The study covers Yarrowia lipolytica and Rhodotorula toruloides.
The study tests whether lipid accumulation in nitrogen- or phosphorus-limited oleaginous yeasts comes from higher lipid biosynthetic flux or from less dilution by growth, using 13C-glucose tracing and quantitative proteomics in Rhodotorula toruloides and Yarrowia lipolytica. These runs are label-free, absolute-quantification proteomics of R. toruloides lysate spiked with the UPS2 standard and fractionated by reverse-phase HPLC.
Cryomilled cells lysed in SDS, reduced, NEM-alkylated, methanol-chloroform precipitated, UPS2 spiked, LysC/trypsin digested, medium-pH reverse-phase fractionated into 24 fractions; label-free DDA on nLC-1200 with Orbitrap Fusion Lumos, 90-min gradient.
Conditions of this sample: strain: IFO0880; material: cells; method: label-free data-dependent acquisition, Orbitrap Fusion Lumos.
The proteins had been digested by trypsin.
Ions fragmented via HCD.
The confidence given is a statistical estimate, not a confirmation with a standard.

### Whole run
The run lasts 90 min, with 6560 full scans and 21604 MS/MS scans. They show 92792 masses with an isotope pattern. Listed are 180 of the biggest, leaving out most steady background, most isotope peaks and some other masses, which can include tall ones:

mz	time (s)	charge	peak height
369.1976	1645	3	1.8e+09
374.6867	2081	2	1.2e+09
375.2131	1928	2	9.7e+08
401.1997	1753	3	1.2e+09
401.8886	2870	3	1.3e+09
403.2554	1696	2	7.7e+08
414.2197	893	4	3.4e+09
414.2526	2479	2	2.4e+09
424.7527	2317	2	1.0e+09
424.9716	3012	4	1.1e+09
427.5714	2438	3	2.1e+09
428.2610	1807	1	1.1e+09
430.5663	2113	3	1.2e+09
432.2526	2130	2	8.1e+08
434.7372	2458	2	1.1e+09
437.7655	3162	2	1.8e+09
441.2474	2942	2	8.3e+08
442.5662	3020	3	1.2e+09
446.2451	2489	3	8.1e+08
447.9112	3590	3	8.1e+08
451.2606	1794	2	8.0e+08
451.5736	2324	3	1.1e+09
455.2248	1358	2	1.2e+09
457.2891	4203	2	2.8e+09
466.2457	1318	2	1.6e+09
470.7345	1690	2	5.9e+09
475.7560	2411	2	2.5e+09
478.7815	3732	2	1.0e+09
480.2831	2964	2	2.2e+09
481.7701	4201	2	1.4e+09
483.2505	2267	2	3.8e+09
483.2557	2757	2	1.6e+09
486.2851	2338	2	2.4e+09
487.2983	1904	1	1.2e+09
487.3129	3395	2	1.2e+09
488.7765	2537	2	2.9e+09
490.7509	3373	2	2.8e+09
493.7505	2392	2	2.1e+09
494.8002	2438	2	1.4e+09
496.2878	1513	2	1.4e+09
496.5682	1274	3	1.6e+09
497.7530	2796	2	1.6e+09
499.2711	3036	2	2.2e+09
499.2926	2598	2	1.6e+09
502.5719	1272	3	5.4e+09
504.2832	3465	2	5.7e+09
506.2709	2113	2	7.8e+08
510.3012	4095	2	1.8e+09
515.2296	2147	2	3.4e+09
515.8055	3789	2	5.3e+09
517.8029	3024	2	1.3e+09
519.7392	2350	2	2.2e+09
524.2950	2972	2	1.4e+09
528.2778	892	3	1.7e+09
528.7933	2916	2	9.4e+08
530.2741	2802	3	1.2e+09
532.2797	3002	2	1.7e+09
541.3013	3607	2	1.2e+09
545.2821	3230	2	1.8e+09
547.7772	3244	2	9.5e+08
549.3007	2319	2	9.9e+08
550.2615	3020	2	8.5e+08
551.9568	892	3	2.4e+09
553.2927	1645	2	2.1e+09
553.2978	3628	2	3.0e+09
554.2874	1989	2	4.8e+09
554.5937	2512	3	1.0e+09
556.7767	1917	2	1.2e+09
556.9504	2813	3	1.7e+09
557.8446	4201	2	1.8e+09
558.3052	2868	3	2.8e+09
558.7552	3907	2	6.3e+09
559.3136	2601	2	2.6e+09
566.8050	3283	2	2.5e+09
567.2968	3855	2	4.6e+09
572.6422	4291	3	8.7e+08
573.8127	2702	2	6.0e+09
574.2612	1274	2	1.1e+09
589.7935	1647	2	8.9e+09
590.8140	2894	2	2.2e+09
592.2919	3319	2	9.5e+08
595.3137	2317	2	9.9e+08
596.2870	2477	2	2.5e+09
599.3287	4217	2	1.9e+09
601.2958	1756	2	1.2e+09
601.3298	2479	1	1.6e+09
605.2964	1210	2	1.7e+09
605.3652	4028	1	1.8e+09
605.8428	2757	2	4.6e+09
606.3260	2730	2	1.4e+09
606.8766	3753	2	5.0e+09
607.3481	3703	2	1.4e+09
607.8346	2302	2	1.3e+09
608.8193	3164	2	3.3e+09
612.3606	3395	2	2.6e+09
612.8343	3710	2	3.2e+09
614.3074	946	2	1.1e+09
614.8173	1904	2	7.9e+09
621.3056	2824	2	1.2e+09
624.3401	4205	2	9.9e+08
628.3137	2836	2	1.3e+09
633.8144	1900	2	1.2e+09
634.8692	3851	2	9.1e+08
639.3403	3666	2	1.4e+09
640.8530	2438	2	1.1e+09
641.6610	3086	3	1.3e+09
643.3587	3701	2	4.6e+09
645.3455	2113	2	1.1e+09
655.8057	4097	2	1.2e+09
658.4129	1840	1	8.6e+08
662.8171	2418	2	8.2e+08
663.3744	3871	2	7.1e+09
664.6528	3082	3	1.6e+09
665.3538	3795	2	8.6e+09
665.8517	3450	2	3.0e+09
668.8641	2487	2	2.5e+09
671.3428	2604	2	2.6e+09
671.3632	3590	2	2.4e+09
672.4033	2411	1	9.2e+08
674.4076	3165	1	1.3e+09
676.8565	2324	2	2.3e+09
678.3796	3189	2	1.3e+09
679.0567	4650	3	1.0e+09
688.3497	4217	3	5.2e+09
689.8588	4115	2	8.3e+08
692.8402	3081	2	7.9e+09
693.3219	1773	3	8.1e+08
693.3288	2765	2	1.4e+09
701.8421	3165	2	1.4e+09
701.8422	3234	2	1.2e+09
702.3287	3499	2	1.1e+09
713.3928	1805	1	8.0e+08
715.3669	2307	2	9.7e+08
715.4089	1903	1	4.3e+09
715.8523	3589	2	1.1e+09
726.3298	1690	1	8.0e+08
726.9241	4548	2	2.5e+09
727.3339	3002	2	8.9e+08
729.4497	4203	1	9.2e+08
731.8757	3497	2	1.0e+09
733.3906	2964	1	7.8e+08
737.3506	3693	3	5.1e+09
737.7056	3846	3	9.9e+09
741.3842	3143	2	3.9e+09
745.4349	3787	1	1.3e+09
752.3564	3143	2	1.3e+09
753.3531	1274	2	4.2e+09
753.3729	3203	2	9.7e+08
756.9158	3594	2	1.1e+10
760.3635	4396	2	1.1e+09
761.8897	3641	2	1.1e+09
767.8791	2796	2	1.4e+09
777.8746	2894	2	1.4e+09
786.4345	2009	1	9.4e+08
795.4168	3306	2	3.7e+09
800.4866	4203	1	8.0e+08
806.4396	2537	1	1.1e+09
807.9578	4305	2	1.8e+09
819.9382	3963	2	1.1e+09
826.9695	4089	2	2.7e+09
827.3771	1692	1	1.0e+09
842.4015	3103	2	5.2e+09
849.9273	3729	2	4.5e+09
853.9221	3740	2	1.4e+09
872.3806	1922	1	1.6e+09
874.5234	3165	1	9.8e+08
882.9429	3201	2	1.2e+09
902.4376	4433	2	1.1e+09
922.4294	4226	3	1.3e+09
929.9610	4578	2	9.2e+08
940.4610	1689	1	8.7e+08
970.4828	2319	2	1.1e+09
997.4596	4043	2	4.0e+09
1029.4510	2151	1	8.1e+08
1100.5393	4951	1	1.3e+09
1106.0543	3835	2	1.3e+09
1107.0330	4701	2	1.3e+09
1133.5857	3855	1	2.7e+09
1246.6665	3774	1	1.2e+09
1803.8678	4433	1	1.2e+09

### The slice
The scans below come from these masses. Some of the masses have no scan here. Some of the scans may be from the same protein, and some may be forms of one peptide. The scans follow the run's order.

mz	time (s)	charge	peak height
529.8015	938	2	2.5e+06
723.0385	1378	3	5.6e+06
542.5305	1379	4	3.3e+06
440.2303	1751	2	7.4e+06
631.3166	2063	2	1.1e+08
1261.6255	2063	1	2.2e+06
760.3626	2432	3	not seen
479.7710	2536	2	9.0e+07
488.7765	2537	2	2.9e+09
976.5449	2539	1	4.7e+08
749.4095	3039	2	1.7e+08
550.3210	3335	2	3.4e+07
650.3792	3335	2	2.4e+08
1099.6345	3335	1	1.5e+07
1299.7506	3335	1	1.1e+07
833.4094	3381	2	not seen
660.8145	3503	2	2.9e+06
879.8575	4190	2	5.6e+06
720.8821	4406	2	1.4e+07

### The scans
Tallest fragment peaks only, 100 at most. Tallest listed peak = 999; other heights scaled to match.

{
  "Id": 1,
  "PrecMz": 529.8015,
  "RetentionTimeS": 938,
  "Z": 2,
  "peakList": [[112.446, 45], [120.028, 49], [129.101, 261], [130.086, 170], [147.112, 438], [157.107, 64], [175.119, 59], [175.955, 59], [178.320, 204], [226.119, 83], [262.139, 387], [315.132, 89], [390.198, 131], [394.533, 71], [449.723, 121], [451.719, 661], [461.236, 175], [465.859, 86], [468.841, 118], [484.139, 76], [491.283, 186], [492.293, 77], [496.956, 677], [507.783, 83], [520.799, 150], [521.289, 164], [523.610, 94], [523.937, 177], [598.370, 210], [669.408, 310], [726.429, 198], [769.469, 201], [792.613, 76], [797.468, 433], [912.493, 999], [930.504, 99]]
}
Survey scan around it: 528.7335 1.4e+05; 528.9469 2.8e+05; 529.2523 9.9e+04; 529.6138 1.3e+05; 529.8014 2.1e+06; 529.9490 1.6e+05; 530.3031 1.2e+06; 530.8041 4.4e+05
Best candidate: RLQTVAGADK (confidence 98%)
Protein: UDP-N-acetylglucosamine diphosphorylase (FGENESH: predicted gene_1.634, A0A0K3C7I8)
What each peak is:
- 129.101: y1-H2O+
- 130.086: y1-NH3+
- 147.112: y1+
- 262.139: y2+
- 315.132: internal-AGAD
- 390.198: y4+
- 461.236: y5+
- 520.799: precursor-H2O++
- 521.289: precursor-NH3++
- 598.370: b5+
- 669.408: b6+
- 726.429: b7+
- 769.469: a8+
- 797.468: b8+
- 912.493: b9+

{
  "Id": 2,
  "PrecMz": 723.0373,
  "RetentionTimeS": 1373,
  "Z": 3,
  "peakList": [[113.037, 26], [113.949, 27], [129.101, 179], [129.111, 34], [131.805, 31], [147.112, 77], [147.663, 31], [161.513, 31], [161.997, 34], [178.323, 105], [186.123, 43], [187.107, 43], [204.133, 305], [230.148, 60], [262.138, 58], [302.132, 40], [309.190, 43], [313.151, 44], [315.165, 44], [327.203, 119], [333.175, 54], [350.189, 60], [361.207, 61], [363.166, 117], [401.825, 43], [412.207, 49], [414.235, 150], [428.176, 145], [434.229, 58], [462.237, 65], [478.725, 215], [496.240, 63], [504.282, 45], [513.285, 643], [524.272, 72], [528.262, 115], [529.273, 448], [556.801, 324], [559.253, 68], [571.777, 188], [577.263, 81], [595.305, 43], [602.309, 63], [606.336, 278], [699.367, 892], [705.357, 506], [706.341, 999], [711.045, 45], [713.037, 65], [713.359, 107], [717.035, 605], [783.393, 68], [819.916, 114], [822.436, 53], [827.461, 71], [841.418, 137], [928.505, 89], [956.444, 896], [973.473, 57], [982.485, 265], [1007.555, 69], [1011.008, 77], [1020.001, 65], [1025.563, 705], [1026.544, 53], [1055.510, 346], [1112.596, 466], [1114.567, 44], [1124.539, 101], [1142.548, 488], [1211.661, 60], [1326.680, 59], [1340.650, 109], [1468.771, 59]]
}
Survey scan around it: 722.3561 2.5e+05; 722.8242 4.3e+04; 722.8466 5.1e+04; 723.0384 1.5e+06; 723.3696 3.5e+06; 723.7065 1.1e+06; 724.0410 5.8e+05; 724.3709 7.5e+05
Best candidate: RSPSTPSQDVSPTKPPATEGK (confidence 99%)
Protein: Proteophosphoglycan ppg4 (FGENESH: predicted gene_9.214, A0A0K3CK07)
What each peak is:
- 129.101: y1-H2O+
- 147.112: y1+
- 186.123: y2-H2O+
- 187.107: y2-NH3+
- 204.133: y2+
- 230.148: internal-TK
- 302.132: internal-DVS
- 309.190: internal-PTK-H2O
- 313.151: internal-PSQ
- 315.165: y3-H2O+
- 327.203: internal-PTK
- 333.175: y3+
- 350.189: y7++
- 412.207: b8-H2O++
- 414.235: y8++
- 428.176: internal-PSQD
- 434.229: y4+
- 478.725: b9++
- 496.240: internal-PPATE
- 504.282: y10-H2O++
- 513.285: y10++
- 528.262: b10++
- 529.273: b5+
- 556.801: y11++
- 571.777: b11++
- 602.309: y6+
- 606.336: y12++
- 699.367: y7+
- 713.359: b7+
- 717.035: precursor-H2O+++
- 783.393: b15++
- 819.916: y16++
- 827.461: y8+
- 841.418: b8+
- 928.505: y9+
- 956.444: b9+
- 973.473: b19-H2O++
- 982.485: b19++
- 1007.555: y10-H2O+
- 1011.008: b20++
- 1025.563: y10+
- 1055.510: b10+
- 1112.596: y11+
- 1124.539: b11-H2O+
- 1142.548: b11+
- 1211.661: y12+
- 1326.680: y13+
- 1340.650: b13+

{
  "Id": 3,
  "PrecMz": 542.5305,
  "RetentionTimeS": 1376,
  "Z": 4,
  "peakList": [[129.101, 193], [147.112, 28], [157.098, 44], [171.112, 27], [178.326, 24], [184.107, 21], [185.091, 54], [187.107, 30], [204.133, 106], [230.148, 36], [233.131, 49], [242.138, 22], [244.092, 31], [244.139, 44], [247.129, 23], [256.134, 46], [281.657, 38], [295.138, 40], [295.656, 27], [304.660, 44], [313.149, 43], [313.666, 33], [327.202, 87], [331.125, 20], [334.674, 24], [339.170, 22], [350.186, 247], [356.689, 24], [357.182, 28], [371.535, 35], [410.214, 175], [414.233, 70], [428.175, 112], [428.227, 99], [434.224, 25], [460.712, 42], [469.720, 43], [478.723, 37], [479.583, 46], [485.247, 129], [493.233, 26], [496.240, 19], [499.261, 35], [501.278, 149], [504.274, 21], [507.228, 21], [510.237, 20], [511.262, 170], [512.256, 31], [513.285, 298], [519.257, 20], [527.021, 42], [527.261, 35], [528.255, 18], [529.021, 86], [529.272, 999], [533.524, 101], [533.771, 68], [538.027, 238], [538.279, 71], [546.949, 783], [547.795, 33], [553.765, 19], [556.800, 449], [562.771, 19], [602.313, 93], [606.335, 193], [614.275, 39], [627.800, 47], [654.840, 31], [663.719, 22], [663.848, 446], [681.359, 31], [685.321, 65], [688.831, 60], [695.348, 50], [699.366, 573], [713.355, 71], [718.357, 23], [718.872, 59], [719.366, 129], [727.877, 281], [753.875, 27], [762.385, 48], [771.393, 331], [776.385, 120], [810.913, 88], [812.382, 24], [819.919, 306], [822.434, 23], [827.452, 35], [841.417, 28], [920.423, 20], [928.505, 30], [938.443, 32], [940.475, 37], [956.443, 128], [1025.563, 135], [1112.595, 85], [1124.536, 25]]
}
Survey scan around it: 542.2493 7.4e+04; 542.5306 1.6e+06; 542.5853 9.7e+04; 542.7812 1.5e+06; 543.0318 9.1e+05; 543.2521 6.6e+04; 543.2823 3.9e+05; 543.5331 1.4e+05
Same neutral mass as scan 2, in a different charge state and at about the same time. Shared peaks include that scan's y8++, y9+, y10+, y10++, y11+, y11++, y12++ and y16++.
Best candidate: RSPSTPSQDVSPTKPPATEGK (confidence 99%)
Protein: Proteophosphoglycan ppg4 (FGENESH: predicted gene_9.214, A0A0K3CK07)
What each peak is:
- 129.101: y1-H2O+
- 147.112: y1+
- 157.098: internal-SP-CO
- 185.091: internal-SP
- 187.107: y2-NH3+
- 204.133: y2+
- 230.148: internal-TK
- 244.092: internal-QD
- 244.139: b2+
- 256.134: b5-H2O++
- 295.138: internal-PSQ-H2O
- 304.660: b6-H2O++
- 313.149: internal-PSQ
- 313.666: b6++
- 327.202: internal-PTK
- 331.125: internal-SQD
- 350.186: y7++
- 357.182: b7++
- 371.535: y11+++
- 410.214: b4-H2O+
- 414.233: y8++
- 428.175: internal-PSQD
- 428.227: b4+
- 434.224: y4+
- 469.720: b9-H2O++
- 478.723: b9++
- 496.240: internal-PPATE
- 501.278: a5+
- 504.274: y10-H2O++
- 511.262: b5-H2O+
- 513.285: y10++
- 519.257: b10-H2O++
- 528.255: b10++
- 529.272: b5+
- 538.027: precursor-H2O++++
- 538.279: precursor-H2O++++ M+1
- 546.949: y16+++
- 547.795: y11-H2O++
- 556.800: y11++
- 562.771: b11-H2O++
- 602.313: y6+
- 606.335: y12++
- 614.275: internal-PSQDVS
- 654.840: y13-H2O++
- 663.848: y13++
- 681.359: y7-H2O+
- 695.348: b7-H2O+
- 699.366: y7+
- 713.355: b7+
- 718.872: y14-H2O++
- 719.366: y14-NH3++
- 727.877: y14++
- 762.385: y15-H2O++
- 771.393: y15++
- 810.913: y16-H2O++
- 819.919: y16++
- 841.417: b8+
- 928.505: y9+
- 956.443: b9+
- 1025.563: y10+
- 1112.595: y11+
- 1124.536: b11-H2O+

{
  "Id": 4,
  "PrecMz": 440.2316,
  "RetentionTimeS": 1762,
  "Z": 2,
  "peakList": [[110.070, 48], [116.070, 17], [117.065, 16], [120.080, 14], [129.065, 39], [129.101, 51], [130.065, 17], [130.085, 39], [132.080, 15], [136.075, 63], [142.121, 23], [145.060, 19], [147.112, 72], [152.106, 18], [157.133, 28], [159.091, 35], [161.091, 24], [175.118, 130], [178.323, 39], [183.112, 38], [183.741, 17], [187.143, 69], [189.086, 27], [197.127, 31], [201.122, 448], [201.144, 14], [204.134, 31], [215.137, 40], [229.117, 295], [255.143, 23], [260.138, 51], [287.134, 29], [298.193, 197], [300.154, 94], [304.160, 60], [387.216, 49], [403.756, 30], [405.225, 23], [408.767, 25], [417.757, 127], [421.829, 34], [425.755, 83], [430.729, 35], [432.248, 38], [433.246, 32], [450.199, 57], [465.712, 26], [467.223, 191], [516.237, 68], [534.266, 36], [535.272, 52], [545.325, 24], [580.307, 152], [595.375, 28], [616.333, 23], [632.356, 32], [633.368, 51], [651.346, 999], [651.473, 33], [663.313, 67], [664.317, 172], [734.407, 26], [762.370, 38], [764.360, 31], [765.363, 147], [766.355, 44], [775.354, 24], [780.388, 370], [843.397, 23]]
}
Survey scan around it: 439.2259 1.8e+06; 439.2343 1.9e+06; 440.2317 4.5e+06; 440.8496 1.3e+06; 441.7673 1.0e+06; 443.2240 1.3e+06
Best candidate: VEALYER (confidence 99%)
Protein: Glutathione S-transferase, C-terminal-like protein (FGENESH: predicted gene_7.307, A0A0K3CLG9)
What each peak is:
- 136.075: Y immonium
- 175.118: y1+
- 201.122: a2+
- 229.117: b2+
- 287.134: y2-NH3+
- 300.154: b3+
- 304.160: y2+
- 450.199: y3-NH3+
- 467.223: y3+
- 580.307: y4+
- 651.346: y5+
- 762.370: y6-H2O+
- 780.388: y6+

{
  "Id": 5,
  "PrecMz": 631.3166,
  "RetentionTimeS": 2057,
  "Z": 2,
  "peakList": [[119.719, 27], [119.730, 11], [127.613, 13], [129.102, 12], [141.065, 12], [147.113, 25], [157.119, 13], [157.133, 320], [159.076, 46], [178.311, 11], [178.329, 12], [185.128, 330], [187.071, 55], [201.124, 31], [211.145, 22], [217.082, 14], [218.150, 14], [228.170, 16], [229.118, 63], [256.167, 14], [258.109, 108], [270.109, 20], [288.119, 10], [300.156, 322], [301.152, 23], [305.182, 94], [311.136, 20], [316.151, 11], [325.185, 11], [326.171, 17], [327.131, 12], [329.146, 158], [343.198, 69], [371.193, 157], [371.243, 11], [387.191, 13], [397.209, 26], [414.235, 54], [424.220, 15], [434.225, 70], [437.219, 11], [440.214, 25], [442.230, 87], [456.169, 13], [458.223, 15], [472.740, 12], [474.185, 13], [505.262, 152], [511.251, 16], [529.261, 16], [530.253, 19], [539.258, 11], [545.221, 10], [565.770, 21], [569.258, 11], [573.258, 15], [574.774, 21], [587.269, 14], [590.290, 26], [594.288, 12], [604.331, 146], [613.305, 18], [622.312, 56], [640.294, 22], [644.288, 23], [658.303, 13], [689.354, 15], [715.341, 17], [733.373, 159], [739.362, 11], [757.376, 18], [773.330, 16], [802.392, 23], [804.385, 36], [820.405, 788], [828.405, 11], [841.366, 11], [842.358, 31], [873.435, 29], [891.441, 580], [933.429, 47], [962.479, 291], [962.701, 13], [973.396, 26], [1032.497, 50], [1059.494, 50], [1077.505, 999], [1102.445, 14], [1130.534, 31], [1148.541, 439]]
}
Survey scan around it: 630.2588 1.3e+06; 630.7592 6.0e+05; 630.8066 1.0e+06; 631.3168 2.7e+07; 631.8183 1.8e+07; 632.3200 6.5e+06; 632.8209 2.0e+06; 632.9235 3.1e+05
Best candidate: IADAASEVAESAK (confidence 99%)
Protein: Proteophosphoglycan ppg4 (FGENESH: predicted gene_9.214, A0A0K3CK07)
What each peak is:
- 129.102: y1-H2O+
- 141.065: internal-AS-H2O
- 147.113: y1+
- 157.133: a2+
- 159.076: internal-AS
- 185.128: b2+
- 187.071: internal-AD
- 201.124: y2-NH3+
- 217.082: internal-SE
- 218.150: y2+
- 229.118: internal-EV
- 258.109: internal-ADA
- 270.109: internal-ASE-H2O
- 288.119: internal-ASE
- 300.156: b3+
- 305.182: y3+
- 316.151: internal-SEV
- 329.146: internal-ADAA
- 343.198: a4+
- 371.193: b4+
- 414.235: a5+
- 424.220: b5-H2O+
- 434.225: y4+
- 437.219: y9-H2O++
- 442.230: b5+
- 472.740: y10-H2O++
- 505.262: y5+
- 511.251: b6-H2O+
- 529.261: b6+
- 530.253: y11-H2O++
- 539.258: y11++
- 565.770: y12-H2O++
- 574.774: y12++
- 604.331: y6+
- 622.312: precursor-H2O++
- 640.294: b7-H2O+
- 658.303: b7+
- 733.373: y7+
- 739.362: b8-H2O+
- 757.376: b8+
- 802.392: y8-H2O+
- 820.405: y8+
- 828.405: b9+
- 873.435: y9-H2O+
- 891.441: y9+
- 962.479: y10+
- 1059.494: y11-H2O+
- 1077.505: y11+
- 1130.534: y12-H2O+
- 1148.541: y12+

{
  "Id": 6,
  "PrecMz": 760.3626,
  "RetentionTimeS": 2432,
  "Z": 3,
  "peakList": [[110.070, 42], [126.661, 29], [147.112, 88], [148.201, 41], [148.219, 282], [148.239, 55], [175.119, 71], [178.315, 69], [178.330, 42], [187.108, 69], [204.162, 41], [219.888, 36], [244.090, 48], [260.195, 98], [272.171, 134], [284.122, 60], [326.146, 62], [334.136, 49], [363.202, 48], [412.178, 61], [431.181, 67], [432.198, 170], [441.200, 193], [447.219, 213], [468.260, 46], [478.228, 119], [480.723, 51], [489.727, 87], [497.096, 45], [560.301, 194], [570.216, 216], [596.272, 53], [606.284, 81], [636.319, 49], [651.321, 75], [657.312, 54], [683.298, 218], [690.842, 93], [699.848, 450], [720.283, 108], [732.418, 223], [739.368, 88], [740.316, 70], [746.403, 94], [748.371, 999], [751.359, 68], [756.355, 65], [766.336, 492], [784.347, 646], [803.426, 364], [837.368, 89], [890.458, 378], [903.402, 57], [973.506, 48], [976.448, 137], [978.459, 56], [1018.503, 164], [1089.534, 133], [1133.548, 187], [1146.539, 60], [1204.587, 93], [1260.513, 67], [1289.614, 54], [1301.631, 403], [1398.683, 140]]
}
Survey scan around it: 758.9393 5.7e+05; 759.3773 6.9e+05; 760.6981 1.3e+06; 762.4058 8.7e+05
Best candidate: STHDEITPPPADQSGSVIGNEK (confidence 99%)
Protein: UDP-N-acetylglucosamine diphosphorylase (FGENESH: predicted gene_1.634, A0A0K3C7I8)
What each peak is:
- 110.070: H immonium
- 147.112: y1+
- 187.108: internal-SV
- 244.090: internal-DQ
- 284.122: internal-PAD
- 326.146: b3+
- 363.202: internal-PPPA
- 432.198: b8-H2O++
- 441.200: b8++
- 447.219: y4+
- 478.228: internal-PPPAD
- 480.723: b9-H2O++
- 489.727: b9++
- 560.301: y5+
- 570.216: b5+
- 606.284: internal-PPPADQ
- 651.321: y13++
- 683.298: b6+
- 690.842: y14-H2O++
- 699.848: y14++
- 739.368: y15-H2O++
- 746.403: y7+
- 748.371: y15++
- 756.355: a7+
- 766.336: b7-H2O+
- 784.347: b7+
- 803.426: y8+
- 890.458: y9+
- 978.459: b9+
- 1018.503: y10+
- 1133.548: y11+
- 1146.539: b11+
- 1204.587: y12+
- 1301.631: y13+
- 1398.683: y14+

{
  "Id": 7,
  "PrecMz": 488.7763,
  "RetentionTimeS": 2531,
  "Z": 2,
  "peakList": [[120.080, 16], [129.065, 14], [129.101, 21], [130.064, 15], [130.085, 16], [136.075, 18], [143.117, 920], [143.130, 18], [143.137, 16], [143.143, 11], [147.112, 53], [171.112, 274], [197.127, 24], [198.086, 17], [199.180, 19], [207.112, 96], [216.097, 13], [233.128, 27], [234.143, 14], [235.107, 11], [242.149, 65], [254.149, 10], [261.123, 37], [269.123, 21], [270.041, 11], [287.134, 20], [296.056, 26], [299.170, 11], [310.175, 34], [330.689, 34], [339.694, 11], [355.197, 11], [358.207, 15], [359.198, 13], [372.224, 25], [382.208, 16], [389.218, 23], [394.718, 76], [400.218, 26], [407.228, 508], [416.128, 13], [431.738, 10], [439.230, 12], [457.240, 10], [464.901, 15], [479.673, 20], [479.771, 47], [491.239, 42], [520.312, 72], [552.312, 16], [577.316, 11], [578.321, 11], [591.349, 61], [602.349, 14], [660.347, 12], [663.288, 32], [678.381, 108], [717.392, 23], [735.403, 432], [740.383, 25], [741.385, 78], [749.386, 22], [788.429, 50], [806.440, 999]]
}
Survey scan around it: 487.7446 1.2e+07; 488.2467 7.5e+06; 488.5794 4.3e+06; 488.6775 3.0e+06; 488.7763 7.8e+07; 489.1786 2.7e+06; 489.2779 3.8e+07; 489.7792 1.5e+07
Best candidate: GIAGSALPYK (confidence 99%)
Protein: 40S ribosomal protein S13, variant (AAT19DRAFT_11141, A0A061BLG3)
What each peak is:
- 129.065: internal-AG
- 129.101: y1-H2O+
- 130.085: y1-NH3+
- 136.075: Y immonium
- 143.117: a2+
- 147.112: y1+
- 171.112: b2+
- 198.086: internal-AGS-H2O
- 216.097: internal-AGS
- 233.128: internal-PY-CO
- 242.149: b3+
- 261.123: internal-PY
- 287.134: internal-AGSA
- 299.170: b4+
- 310.175: y2+
- 330.689: y6-H2O++
- 339.694: y6++
- 359.198: y7-H2O++
- 389.218: y3-H2O+
- 394.718: y8-H2O++
- 407.228: y3+
- 439.230: b6-H2O+
- 457.240: b6+
- 479.771: precursor-H2O++
- 520.312: y4+
- 552.312: b7-H2O+
- 591.349: y5+
- 678.381: y6+
- 717.392: y7-H2O+
- 735.403: y7+
- 788.429: y8-H2O+
- 806.440: y8+

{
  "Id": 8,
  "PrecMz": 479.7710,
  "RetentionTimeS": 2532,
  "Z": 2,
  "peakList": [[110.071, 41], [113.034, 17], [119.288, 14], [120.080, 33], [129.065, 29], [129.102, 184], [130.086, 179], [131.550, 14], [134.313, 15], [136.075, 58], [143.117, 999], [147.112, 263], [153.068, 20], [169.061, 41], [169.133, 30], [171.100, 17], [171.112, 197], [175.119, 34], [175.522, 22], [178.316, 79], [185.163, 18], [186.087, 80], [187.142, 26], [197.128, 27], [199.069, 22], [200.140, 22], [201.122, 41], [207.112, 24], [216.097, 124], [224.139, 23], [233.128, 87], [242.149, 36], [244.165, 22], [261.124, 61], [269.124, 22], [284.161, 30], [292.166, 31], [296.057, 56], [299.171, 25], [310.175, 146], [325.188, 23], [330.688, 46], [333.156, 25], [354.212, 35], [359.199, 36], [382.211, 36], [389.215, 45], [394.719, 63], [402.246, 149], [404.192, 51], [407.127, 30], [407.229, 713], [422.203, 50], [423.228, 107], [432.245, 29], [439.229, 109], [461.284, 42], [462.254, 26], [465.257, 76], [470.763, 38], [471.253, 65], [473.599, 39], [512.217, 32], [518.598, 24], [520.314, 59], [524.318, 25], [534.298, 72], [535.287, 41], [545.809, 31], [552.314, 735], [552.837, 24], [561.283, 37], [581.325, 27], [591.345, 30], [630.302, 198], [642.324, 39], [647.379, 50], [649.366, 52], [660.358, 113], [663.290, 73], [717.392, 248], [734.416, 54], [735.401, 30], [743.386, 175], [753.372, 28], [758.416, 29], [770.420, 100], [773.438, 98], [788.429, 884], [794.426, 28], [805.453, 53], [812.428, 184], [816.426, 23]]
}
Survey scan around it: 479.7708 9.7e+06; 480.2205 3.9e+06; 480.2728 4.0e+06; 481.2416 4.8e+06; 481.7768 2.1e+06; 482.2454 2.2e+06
Against scan 7, the neutral mass is about 18.01 Da lighter. Recurring here: scan 7's b2+, b3+, b4+, y1+, y2+, y3+, y4+ and y5+. Moved by the same mass, divided by the ion's charge: scan 7's b6+ to 439.229, y6++ to 330.688, y7+ to 717.392, y8+ to 788.429.
Best candidate: GIAGS[-18.0106]ALPYK (confidence 90%)
Protein: 40S ribosomal protein S13, variant (AAT19DRAFT_11141, A0A061BLG3)
What each peak is:
- 129.065: internal-AG
- 129.102: y1-H2O+
- 130.086: y1-NH3+
- 136.075: Y immonium
- 143.117: a2+
- 147.112: y1+
- 171.112: b2+
- 224.139: b3-H2O+
- 233.128: internal-PY-CO
- 242.149: b3+
- 261.124: internal-PY
- 269.124: internal-AGS[-18.0106]A
- 292.166: y2-H2O+
- 299.171: b4+
- 310.175: y2+
- 330.688: y6++
- 359.199: y7++
- 389.215: y3-H2O+
- 394.719: y8++
- 407.229: y3+
- 439.229: b6+
- 470.763: precursor-H2O++
- 471.253: precursor-NH3++
- 520.314: y4+
- 524.318: a7+
- 534.298: b7-H2O+
- 552.314: b7+
- 591.345: y5+
- 649.366: b8+
- 717.392: y7+
- 770.420: y8-H2O+
- 788.429: y8+
- 794.426: b9-H2O+
- 812.428: b9+

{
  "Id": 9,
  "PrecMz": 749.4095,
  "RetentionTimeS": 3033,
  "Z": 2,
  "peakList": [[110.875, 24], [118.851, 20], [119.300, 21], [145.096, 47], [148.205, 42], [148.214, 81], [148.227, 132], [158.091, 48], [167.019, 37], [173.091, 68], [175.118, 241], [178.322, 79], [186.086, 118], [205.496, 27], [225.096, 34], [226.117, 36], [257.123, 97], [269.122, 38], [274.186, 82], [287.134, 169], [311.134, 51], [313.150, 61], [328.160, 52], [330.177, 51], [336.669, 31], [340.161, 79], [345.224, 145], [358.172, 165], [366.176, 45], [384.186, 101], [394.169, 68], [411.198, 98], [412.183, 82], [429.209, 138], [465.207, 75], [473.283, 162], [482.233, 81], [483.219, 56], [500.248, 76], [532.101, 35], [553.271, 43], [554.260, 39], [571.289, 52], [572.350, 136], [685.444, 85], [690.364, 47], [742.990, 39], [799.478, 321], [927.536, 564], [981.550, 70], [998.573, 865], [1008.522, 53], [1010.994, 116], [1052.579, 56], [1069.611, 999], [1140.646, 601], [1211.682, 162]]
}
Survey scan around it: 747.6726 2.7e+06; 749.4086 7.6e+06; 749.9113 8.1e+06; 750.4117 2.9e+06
Best candidate: TANAAAAQNLVQAVR (confidence 99%)
Protein: Proteophosphoglycan ppg4 (FGENESH: predicted gene_9.214, A0A0K3CK07)
What each peak is:
- 145.096: a2+
- 158.091: y1-NH3+
- 173.091: b2+
- 175.118: y1+
- 186.086: internal-AN
- 257.123: internal-ANA
- 269.122: b3-H2O+
- 274.186: y2+
- 287.134: b3+
- 328.160: internal-ANAA
- 330.177: a4+
- 340.161: b4-H2O+
- 345.224: y3+
- 358.172: b4+
- 411.198: b5-H2O+
- 412.183: b5-NH3+
- 429.209: b5+
- 473.283: y4+
- 482.233: b6-H2O+
- 483.219: b6-NH3+
- 500.248: b6+
- 553.271: b7-H2O+
- 554.260: b7-NH3+
- 572.350: y5+
- 799.478: y7+
- 927.536: y8+
- 981.550: y9-NH3+
- 998.573: y9+
- 1052.579: y10-NH3+
- 1069.611: y10+
- 1140.646: y11+
- 1211.682: y12+

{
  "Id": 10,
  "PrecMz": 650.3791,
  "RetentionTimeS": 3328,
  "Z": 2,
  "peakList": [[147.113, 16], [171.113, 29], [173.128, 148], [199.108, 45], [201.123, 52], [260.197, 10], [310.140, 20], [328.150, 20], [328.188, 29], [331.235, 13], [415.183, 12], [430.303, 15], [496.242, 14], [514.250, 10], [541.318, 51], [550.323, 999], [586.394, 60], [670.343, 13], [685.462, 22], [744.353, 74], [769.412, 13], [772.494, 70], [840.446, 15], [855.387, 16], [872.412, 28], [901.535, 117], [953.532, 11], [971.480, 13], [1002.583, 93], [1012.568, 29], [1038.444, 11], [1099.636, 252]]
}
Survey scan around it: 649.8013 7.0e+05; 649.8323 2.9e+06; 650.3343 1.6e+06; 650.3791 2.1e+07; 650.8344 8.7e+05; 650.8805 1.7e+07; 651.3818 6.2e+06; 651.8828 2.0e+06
Best candidate: TVPTESVGVVALK (confidence 99%)
Protein: UDP-N-acetylglucosamine diphosphorylase (FGENESH: predicted gene_1.634, A0A0K3C7I8)
What each peak is:
- 147.113: y1+
- 171.113: internal-VA
- 173.128: a2+
- 199.108: internal-PT
- 201.123: b2+
- 260.197: y2+
- 310.140: internal-PTE-H2O
- 328.150: internal-PTE
- 331.235: y3+
- 415.183: internal-PTES
- 430.303: y4+
- 514.250: internal-PTESV
- 541.318: y11-H2O++
- 550.323: y11++
- 586.394: y6+
- 685.462: y7+
- 772.494: y8+
- 901.535: y9+
- 1002.583: y10+
- 1099.636: y11+

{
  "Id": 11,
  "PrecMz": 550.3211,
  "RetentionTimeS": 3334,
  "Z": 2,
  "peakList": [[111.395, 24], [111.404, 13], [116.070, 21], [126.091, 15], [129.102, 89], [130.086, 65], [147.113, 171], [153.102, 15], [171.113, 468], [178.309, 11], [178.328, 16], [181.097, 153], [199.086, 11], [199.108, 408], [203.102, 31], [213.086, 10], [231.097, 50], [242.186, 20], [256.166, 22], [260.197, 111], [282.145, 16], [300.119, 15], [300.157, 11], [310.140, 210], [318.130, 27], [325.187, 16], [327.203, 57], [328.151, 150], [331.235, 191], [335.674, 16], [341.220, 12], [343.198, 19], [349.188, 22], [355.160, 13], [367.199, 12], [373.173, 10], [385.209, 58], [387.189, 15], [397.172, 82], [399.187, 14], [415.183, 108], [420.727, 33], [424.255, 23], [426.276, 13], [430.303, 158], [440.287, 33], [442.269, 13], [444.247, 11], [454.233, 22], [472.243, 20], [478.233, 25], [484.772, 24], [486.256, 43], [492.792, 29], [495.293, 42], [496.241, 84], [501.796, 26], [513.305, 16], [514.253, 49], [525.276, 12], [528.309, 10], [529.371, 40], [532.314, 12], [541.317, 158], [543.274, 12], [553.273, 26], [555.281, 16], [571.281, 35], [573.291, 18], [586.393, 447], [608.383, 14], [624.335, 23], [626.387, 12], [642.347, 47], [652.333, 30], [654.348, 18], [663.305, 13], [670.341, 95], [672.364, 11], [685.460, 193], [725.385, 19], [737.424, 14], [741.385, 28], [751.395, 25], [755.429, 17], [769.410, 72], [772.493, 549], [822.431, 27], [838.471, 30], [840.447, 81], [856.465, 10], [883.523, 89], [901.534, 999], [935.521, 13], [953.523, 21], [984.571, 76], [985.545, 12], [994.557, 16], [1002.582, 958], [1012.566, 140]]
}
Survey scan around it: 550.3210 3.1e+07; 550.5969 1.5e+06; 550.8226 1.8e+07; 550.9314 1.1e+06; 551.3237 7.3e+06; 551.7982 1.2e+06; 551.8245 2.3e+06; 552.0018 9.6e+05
Relative to scan 10, the neutral mass is about 200.12 Da lighter. The two peak together, so the shorter may have broken off the longer in the ion source. Recurring here: scan 10's y2+, y3+, y4+, y6+, y7+, y8+, y9+ and y10+.
Best candidate: PTESVGVVALK (confidence 99%)
Protein: UDP-N-acetylglucosamine diphosphorylase (FGENESH: predicted gene_1.634, A0A0K3C7I8)
What each peak is:
- 129.102: y1-H2O+
- 130.086: y1-NH3+
- 147.113: y1+
- 171.113: a2+
- 181.097: b2-H2O+
- 199.108: b2+
- 203.102: internal-TE-CO
- 213.086: internal-TE-H2O
- 231.097: internal-TE
- 242.186: y2-H2O+
- 256.166: internal-VGV
- 260.197: y2+
- 300.119: internal-TES-H2O
- 300.157: a3+
- 310.140: b3-H2O+
- 318.130: internal-TES
- 327.203: internal-GVVA
- 328.151: b3+
- 331.235: y3+
- 343.198: internal-SVGV
- 373.173: internal-ESVG
- 387.189: a4+
- 397.172: b4-H2O+
- 415.183: b4+
- 430.303: y4+
- 442.269: y9-H2O++
- 486.256: a5+
- 492.792: y10-H2O++
- 496.241: b5-H2O+
- 501.796: y10++
- 514.253: b5+
- 529.371: y5+
- 541.317: precursor-H2O++
- 586.393: y6+
- 642.347: a7+
- 652.333: b7-H2O+
- 670.341: b7+
- 685.460: y7+
- 751.395: b8-H2O+
- 769.410: b8+
- 772.493: y8+
- 822.431: b9-H2O+
- 840.447: b9+
- 883.523: y9-H2O+
- 901.534: y9+
- 935.521: b10-H2O+
- 953.523: b10+
- 984.571: y10-H2O+
- 1002.582: y10+

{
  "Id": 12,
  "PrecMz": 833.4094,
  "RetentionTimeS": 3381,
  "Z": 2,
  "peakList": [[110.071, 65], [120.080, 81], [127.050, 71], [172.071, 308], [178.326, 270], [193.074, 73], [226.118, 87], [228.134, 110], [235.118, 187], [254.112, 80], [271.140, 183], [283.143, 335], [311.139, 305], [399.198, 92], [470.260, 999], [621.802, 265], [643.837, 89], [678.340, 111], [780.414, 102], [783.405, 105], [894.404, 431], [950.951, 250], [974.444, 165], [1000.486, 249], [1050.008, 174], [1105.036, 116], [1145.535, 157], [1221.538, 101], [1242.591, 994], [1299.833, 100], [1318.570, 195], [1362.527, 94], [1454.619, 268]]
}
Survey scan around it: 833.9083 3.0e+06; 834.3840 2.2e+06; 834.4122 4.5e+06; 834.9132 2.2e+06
Best candidate: FYLPSSSTYATATTR (confidence 90%)
Protein: UBX domain-containing protein (FGENESH: predicted gene_15.156, A0A0K3CN04)
What each peak is:
- 120.080: F immonium
- 283.143: a2+
- 311.139: b2+
- 621.802: y12++
- 678.340: y13++
- 783.405: y7+
- 1145.535: y11+
- 1242.591: y12+
Looks chimeric with: GNVQVVLPHVTESYSSSQDPPEK, charge 3, m/z 833.08; its peaks: b2+ 172.071, b3+ 271.140, b4+ 399.198, y4+ 470.260, y9+ 974.444, y13+ 1454.619

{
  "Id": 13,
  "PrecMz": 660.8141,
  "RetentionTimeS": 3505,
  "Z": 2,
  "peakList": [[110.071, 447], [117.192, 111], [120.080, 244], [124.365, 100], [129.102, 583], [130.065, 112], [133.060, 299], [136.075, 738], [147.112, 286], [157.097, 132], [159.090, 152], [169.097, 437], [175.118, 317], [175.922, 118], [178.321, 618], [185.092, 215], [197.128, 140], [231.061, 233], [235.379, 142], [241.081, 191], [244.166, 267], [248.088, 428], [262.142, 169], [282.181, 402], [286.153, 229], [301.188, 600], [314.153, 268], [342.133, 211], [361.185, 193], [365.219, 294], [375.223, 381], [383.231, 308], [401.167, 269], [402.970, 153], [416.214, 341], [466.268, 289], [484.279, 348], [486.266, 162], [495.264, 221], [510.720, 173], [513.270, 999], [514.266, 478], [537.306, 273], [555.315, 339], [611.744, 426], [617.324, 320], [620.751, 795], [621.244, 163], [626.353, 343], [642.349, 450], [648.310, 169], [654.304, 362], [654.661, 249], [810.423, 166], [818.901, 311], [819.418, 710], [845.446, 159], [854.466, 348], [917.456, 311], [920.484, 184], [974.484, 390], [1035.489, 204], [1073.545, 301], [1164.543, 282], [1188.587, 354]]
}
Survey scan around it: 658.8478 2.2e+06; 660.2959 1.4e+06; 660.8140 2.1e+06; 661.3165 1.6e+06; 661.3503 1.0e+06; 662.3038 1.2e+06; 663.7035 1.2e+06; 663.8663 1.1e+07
Best candidate: GVEFIHAYGVDN (confidence 99%)
Protein: UDP-N-acetylglucosamine diphosphorylase (FGENESH: predicted gene_1.634, A0A0K3C7I8)
What each peak is:
- 110.071: H immonium
- 120.080: F immonium
- 129.102: a2+
- 133.060: y1+
- 136.075: Y immonium
- 157.097: b2+
- 231.061: y2-NH3+
- 248.088: y2+
- 621.244: y6-NH3+
- 917.456: b8+
- 974.484: b9+
- 1035.489: y9+
- 1073.545: b10+
- 1164.543: y10+
- 1188.587: b11+

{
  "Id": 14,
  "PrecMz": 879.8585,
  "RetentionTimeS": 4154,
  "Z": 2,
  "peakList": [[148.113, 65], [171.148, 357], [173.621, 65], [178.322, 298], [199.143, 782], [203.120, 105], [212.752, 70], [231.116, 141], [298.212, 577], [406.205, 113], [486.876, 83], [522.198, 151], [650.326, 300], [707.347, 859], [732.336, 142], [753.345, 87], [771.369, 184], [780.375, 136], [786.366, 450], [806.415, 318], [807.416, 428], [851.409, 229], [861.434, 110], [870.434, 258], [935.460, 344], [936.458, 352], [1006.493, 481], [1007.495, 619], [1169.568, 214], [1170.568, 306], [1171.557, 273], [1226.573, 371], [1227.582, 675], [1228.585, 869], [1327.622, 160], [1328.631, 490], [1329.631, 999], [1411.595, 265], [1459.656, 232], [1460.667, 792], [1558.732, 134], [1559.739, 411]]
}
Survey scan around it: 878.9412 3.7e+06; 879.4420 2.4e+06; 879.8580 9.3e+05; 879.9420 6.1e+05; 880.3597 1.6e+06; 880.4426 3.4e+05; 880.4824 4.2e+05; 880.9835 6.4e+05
Best candidate: no confident match
Some peaks fit a peptide that may have been co-isolated: VVVMTGYAEVGPFGSSR, charge 2, m/z 878.44; its peaks: b2+ 199.143, b3+ 298.212, y4+ 406.205, y6+ 650.326, y7+ 707.347, y8+ 806.415, y9+ 935.460, y10+ 1006.493, y12+ 1226.573, y13+ 1327.622

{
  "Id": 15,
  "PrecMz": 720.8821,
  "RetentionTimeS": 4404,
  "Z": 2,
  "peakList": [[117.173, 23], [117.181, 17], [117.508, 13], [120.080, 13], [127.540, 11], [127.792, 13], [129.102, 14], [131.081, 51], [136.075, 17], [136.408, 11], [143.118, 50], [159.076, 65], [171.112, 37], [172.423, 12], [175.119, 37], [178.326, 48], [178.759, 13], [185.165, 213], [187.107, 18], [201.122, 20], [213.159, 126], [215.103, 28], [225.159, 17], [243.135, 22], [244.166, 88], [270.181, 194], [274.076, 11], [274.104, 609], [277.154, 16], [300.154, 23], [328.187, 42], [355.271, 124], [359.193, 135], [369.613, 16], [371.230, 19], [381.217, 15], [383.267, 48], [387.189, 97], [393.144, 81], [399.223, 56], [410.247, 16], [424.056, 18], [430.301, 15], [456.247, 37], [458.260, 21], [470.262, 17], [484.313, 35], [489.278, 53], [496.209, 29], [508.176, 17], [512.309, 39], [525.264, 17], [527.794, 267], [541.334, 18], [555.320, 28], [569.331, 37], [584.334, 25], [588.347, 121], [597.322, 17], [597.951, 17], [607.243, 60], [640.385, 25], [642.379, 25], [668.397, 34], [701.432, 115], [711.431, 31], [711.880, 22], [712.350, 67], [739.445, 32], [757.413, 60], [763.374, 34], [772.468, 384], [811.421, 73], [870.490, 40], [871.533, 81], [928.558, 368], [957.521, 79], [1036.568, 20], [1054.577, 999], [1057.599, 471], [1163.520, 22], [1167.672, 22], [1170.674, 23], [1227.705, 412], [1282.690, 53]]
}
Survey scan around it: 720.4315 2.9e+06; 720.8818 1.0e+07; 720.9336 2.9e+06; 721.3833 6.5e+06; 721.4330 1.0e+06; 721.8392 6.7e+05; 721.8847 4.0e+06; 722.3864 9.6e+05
Best candidate: SADLPSLDALDVPK (confidence 98%)
Protein: Proteophosphoglycan ppg4 (FGENESH: predicted gene_9.214, A0A0K3CK07)
What each peak is:
- 129.102: y1-H2O+
- 131.081: a2+
- 159.076: b2+
- 244.166: y2+
- 274.104: b3+
- 300.154: internal-ADL
- 328.187: internal-LDV
- 359.193: a4+
- 387.189: b4+
- 399.223: internal-ALDV
- 458.260: y4+
- 470.262: y9-H2O++
- 527.794: y10++
- 584.334: y11++
- 597.322: internal-PSLDAL
- 642.379: y6+
- 711.880: precursor-H2O++
- 757.413: y7+
- 870.490: y8+
- 957.521: y9+
- 1036.568: y10-H2O+
- 1054.577: y10+
- 1167.672: y11+
- 1282.690: y12+
Looks chimeric with: IVGIEGVAIVNTVR, charge 2, m/z 720.43; its peaks: y1+ 175.119, b2+ 213.159, b3+ 270.181, b4+ 383.267, y4+ 489.278, b5+ 512.309, b6+ 569.331, y5+ 588.347, b7+ 668.397, y6+ 701.432, y7+ 772.468, y8+ 871.533, y9+ 928.558, y10+ 1057.599, y12+ 1227.705

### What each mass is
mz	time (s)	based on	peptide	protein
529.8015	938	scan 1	RLQTVAGADK	UDP-N-acetylglucosamine diphosphorylase (A0A0K3C7I8)
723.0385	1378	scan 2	RSPSTPSQDVSPTKPPATEGK	Proteophosphoglycan ppg4 (A0A0K3CK07)
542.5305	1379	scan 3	RSPSTPSQDVSPTKPPATEGK	Proteophosphoglycan ppg4 (A0A0K3CK07)
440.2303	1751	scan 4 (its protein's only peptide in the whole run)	VEALYER	Glutathione S-transferase, C-terminal-like protein (A0A0K3CLG9) (rests on one peptide)
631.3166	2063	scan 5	IADAASEVAESAK	Proteophosphoglycan ppg4 (A0A0K3CK07)
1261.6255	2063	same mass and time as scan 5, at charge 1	IADAASEVAESAK	Proteophosphoglycan ppg4 (A0A0K3CK07)
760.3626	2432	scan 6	STHDEITPPPADQSGSVIGNEK	UDP-N-acetylglucosamine diphosphorylase (A0A0K3C7I8)
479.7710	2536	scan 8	GIAGS[-18.0106]ALPYK	40S ribosomal protein S13, variant (A0A061BLG3)
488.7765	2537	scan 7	GIAGSALPYK	40S ribosomal protein S13, variant (A0A061BLG3)
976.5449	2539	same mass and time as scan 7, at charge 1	GIAGSALPYK	40S ribosomal protein S13, variant (A0A061BLG3)
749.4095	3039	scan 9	TANAAAAQNLVQAVR	Proteophosphoglycan ppg4 (A0A0K3CK07)
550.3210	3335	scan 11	PTESVGVVALK	UDP-N-acetylglucosamine diphosphorylase (A0A0K3C7I8)
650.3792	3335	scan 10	TVPTESVGVVALK	UDP-N-acetylglucosamine diphosphorylase (A0A0K3C7I8)
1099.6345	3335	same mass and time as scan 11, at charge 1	PTESVGVVALK	UDP-N-acetylglucosamine diphosphorylase (A0A0K3C7I8)
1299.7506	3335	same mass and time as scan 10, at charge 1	TVPTESVGVVALK	UDP-N-acetylglucosamine diphosphorylase (A0A0K3C7I8)
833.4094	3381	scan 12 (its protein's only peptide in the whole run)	FYLPSSSTYATATTR	UBX domain-containing protein (A0A0K3CN04) (rests on one peptide)
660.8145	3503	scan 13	GVEFIHAYGVDN	UDP-N-acetylglucosamine diphosphorylase (A0A0K3C7I8)
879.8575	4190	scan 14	unlabelled	-
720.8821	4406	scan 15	SADLPSLDALDVPK	Proteophosphoglycan ppg4 (A0A0K3CK07)

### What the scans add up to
- Scans 1, 6, 10, 11 and 13: 5 peptides of UDP-N-acetylglucosamine diphosphorylase (FGENESH: predicted gene_1.634, A0A0K3C7I8). These scans cover residues 68-89, 149-158, 251-262 and 291-303 of its 494 residues.
- Scans 2, 3, 5, 9 and 15: 4 peptides of Proteophosphoglycan ppg4 (FGENESH: predicted gene_9.214, A0A0K3CK07). These scans cover residues 65-78, 916-936, 1053-1065 and 1340-1354 of its 1360 residues.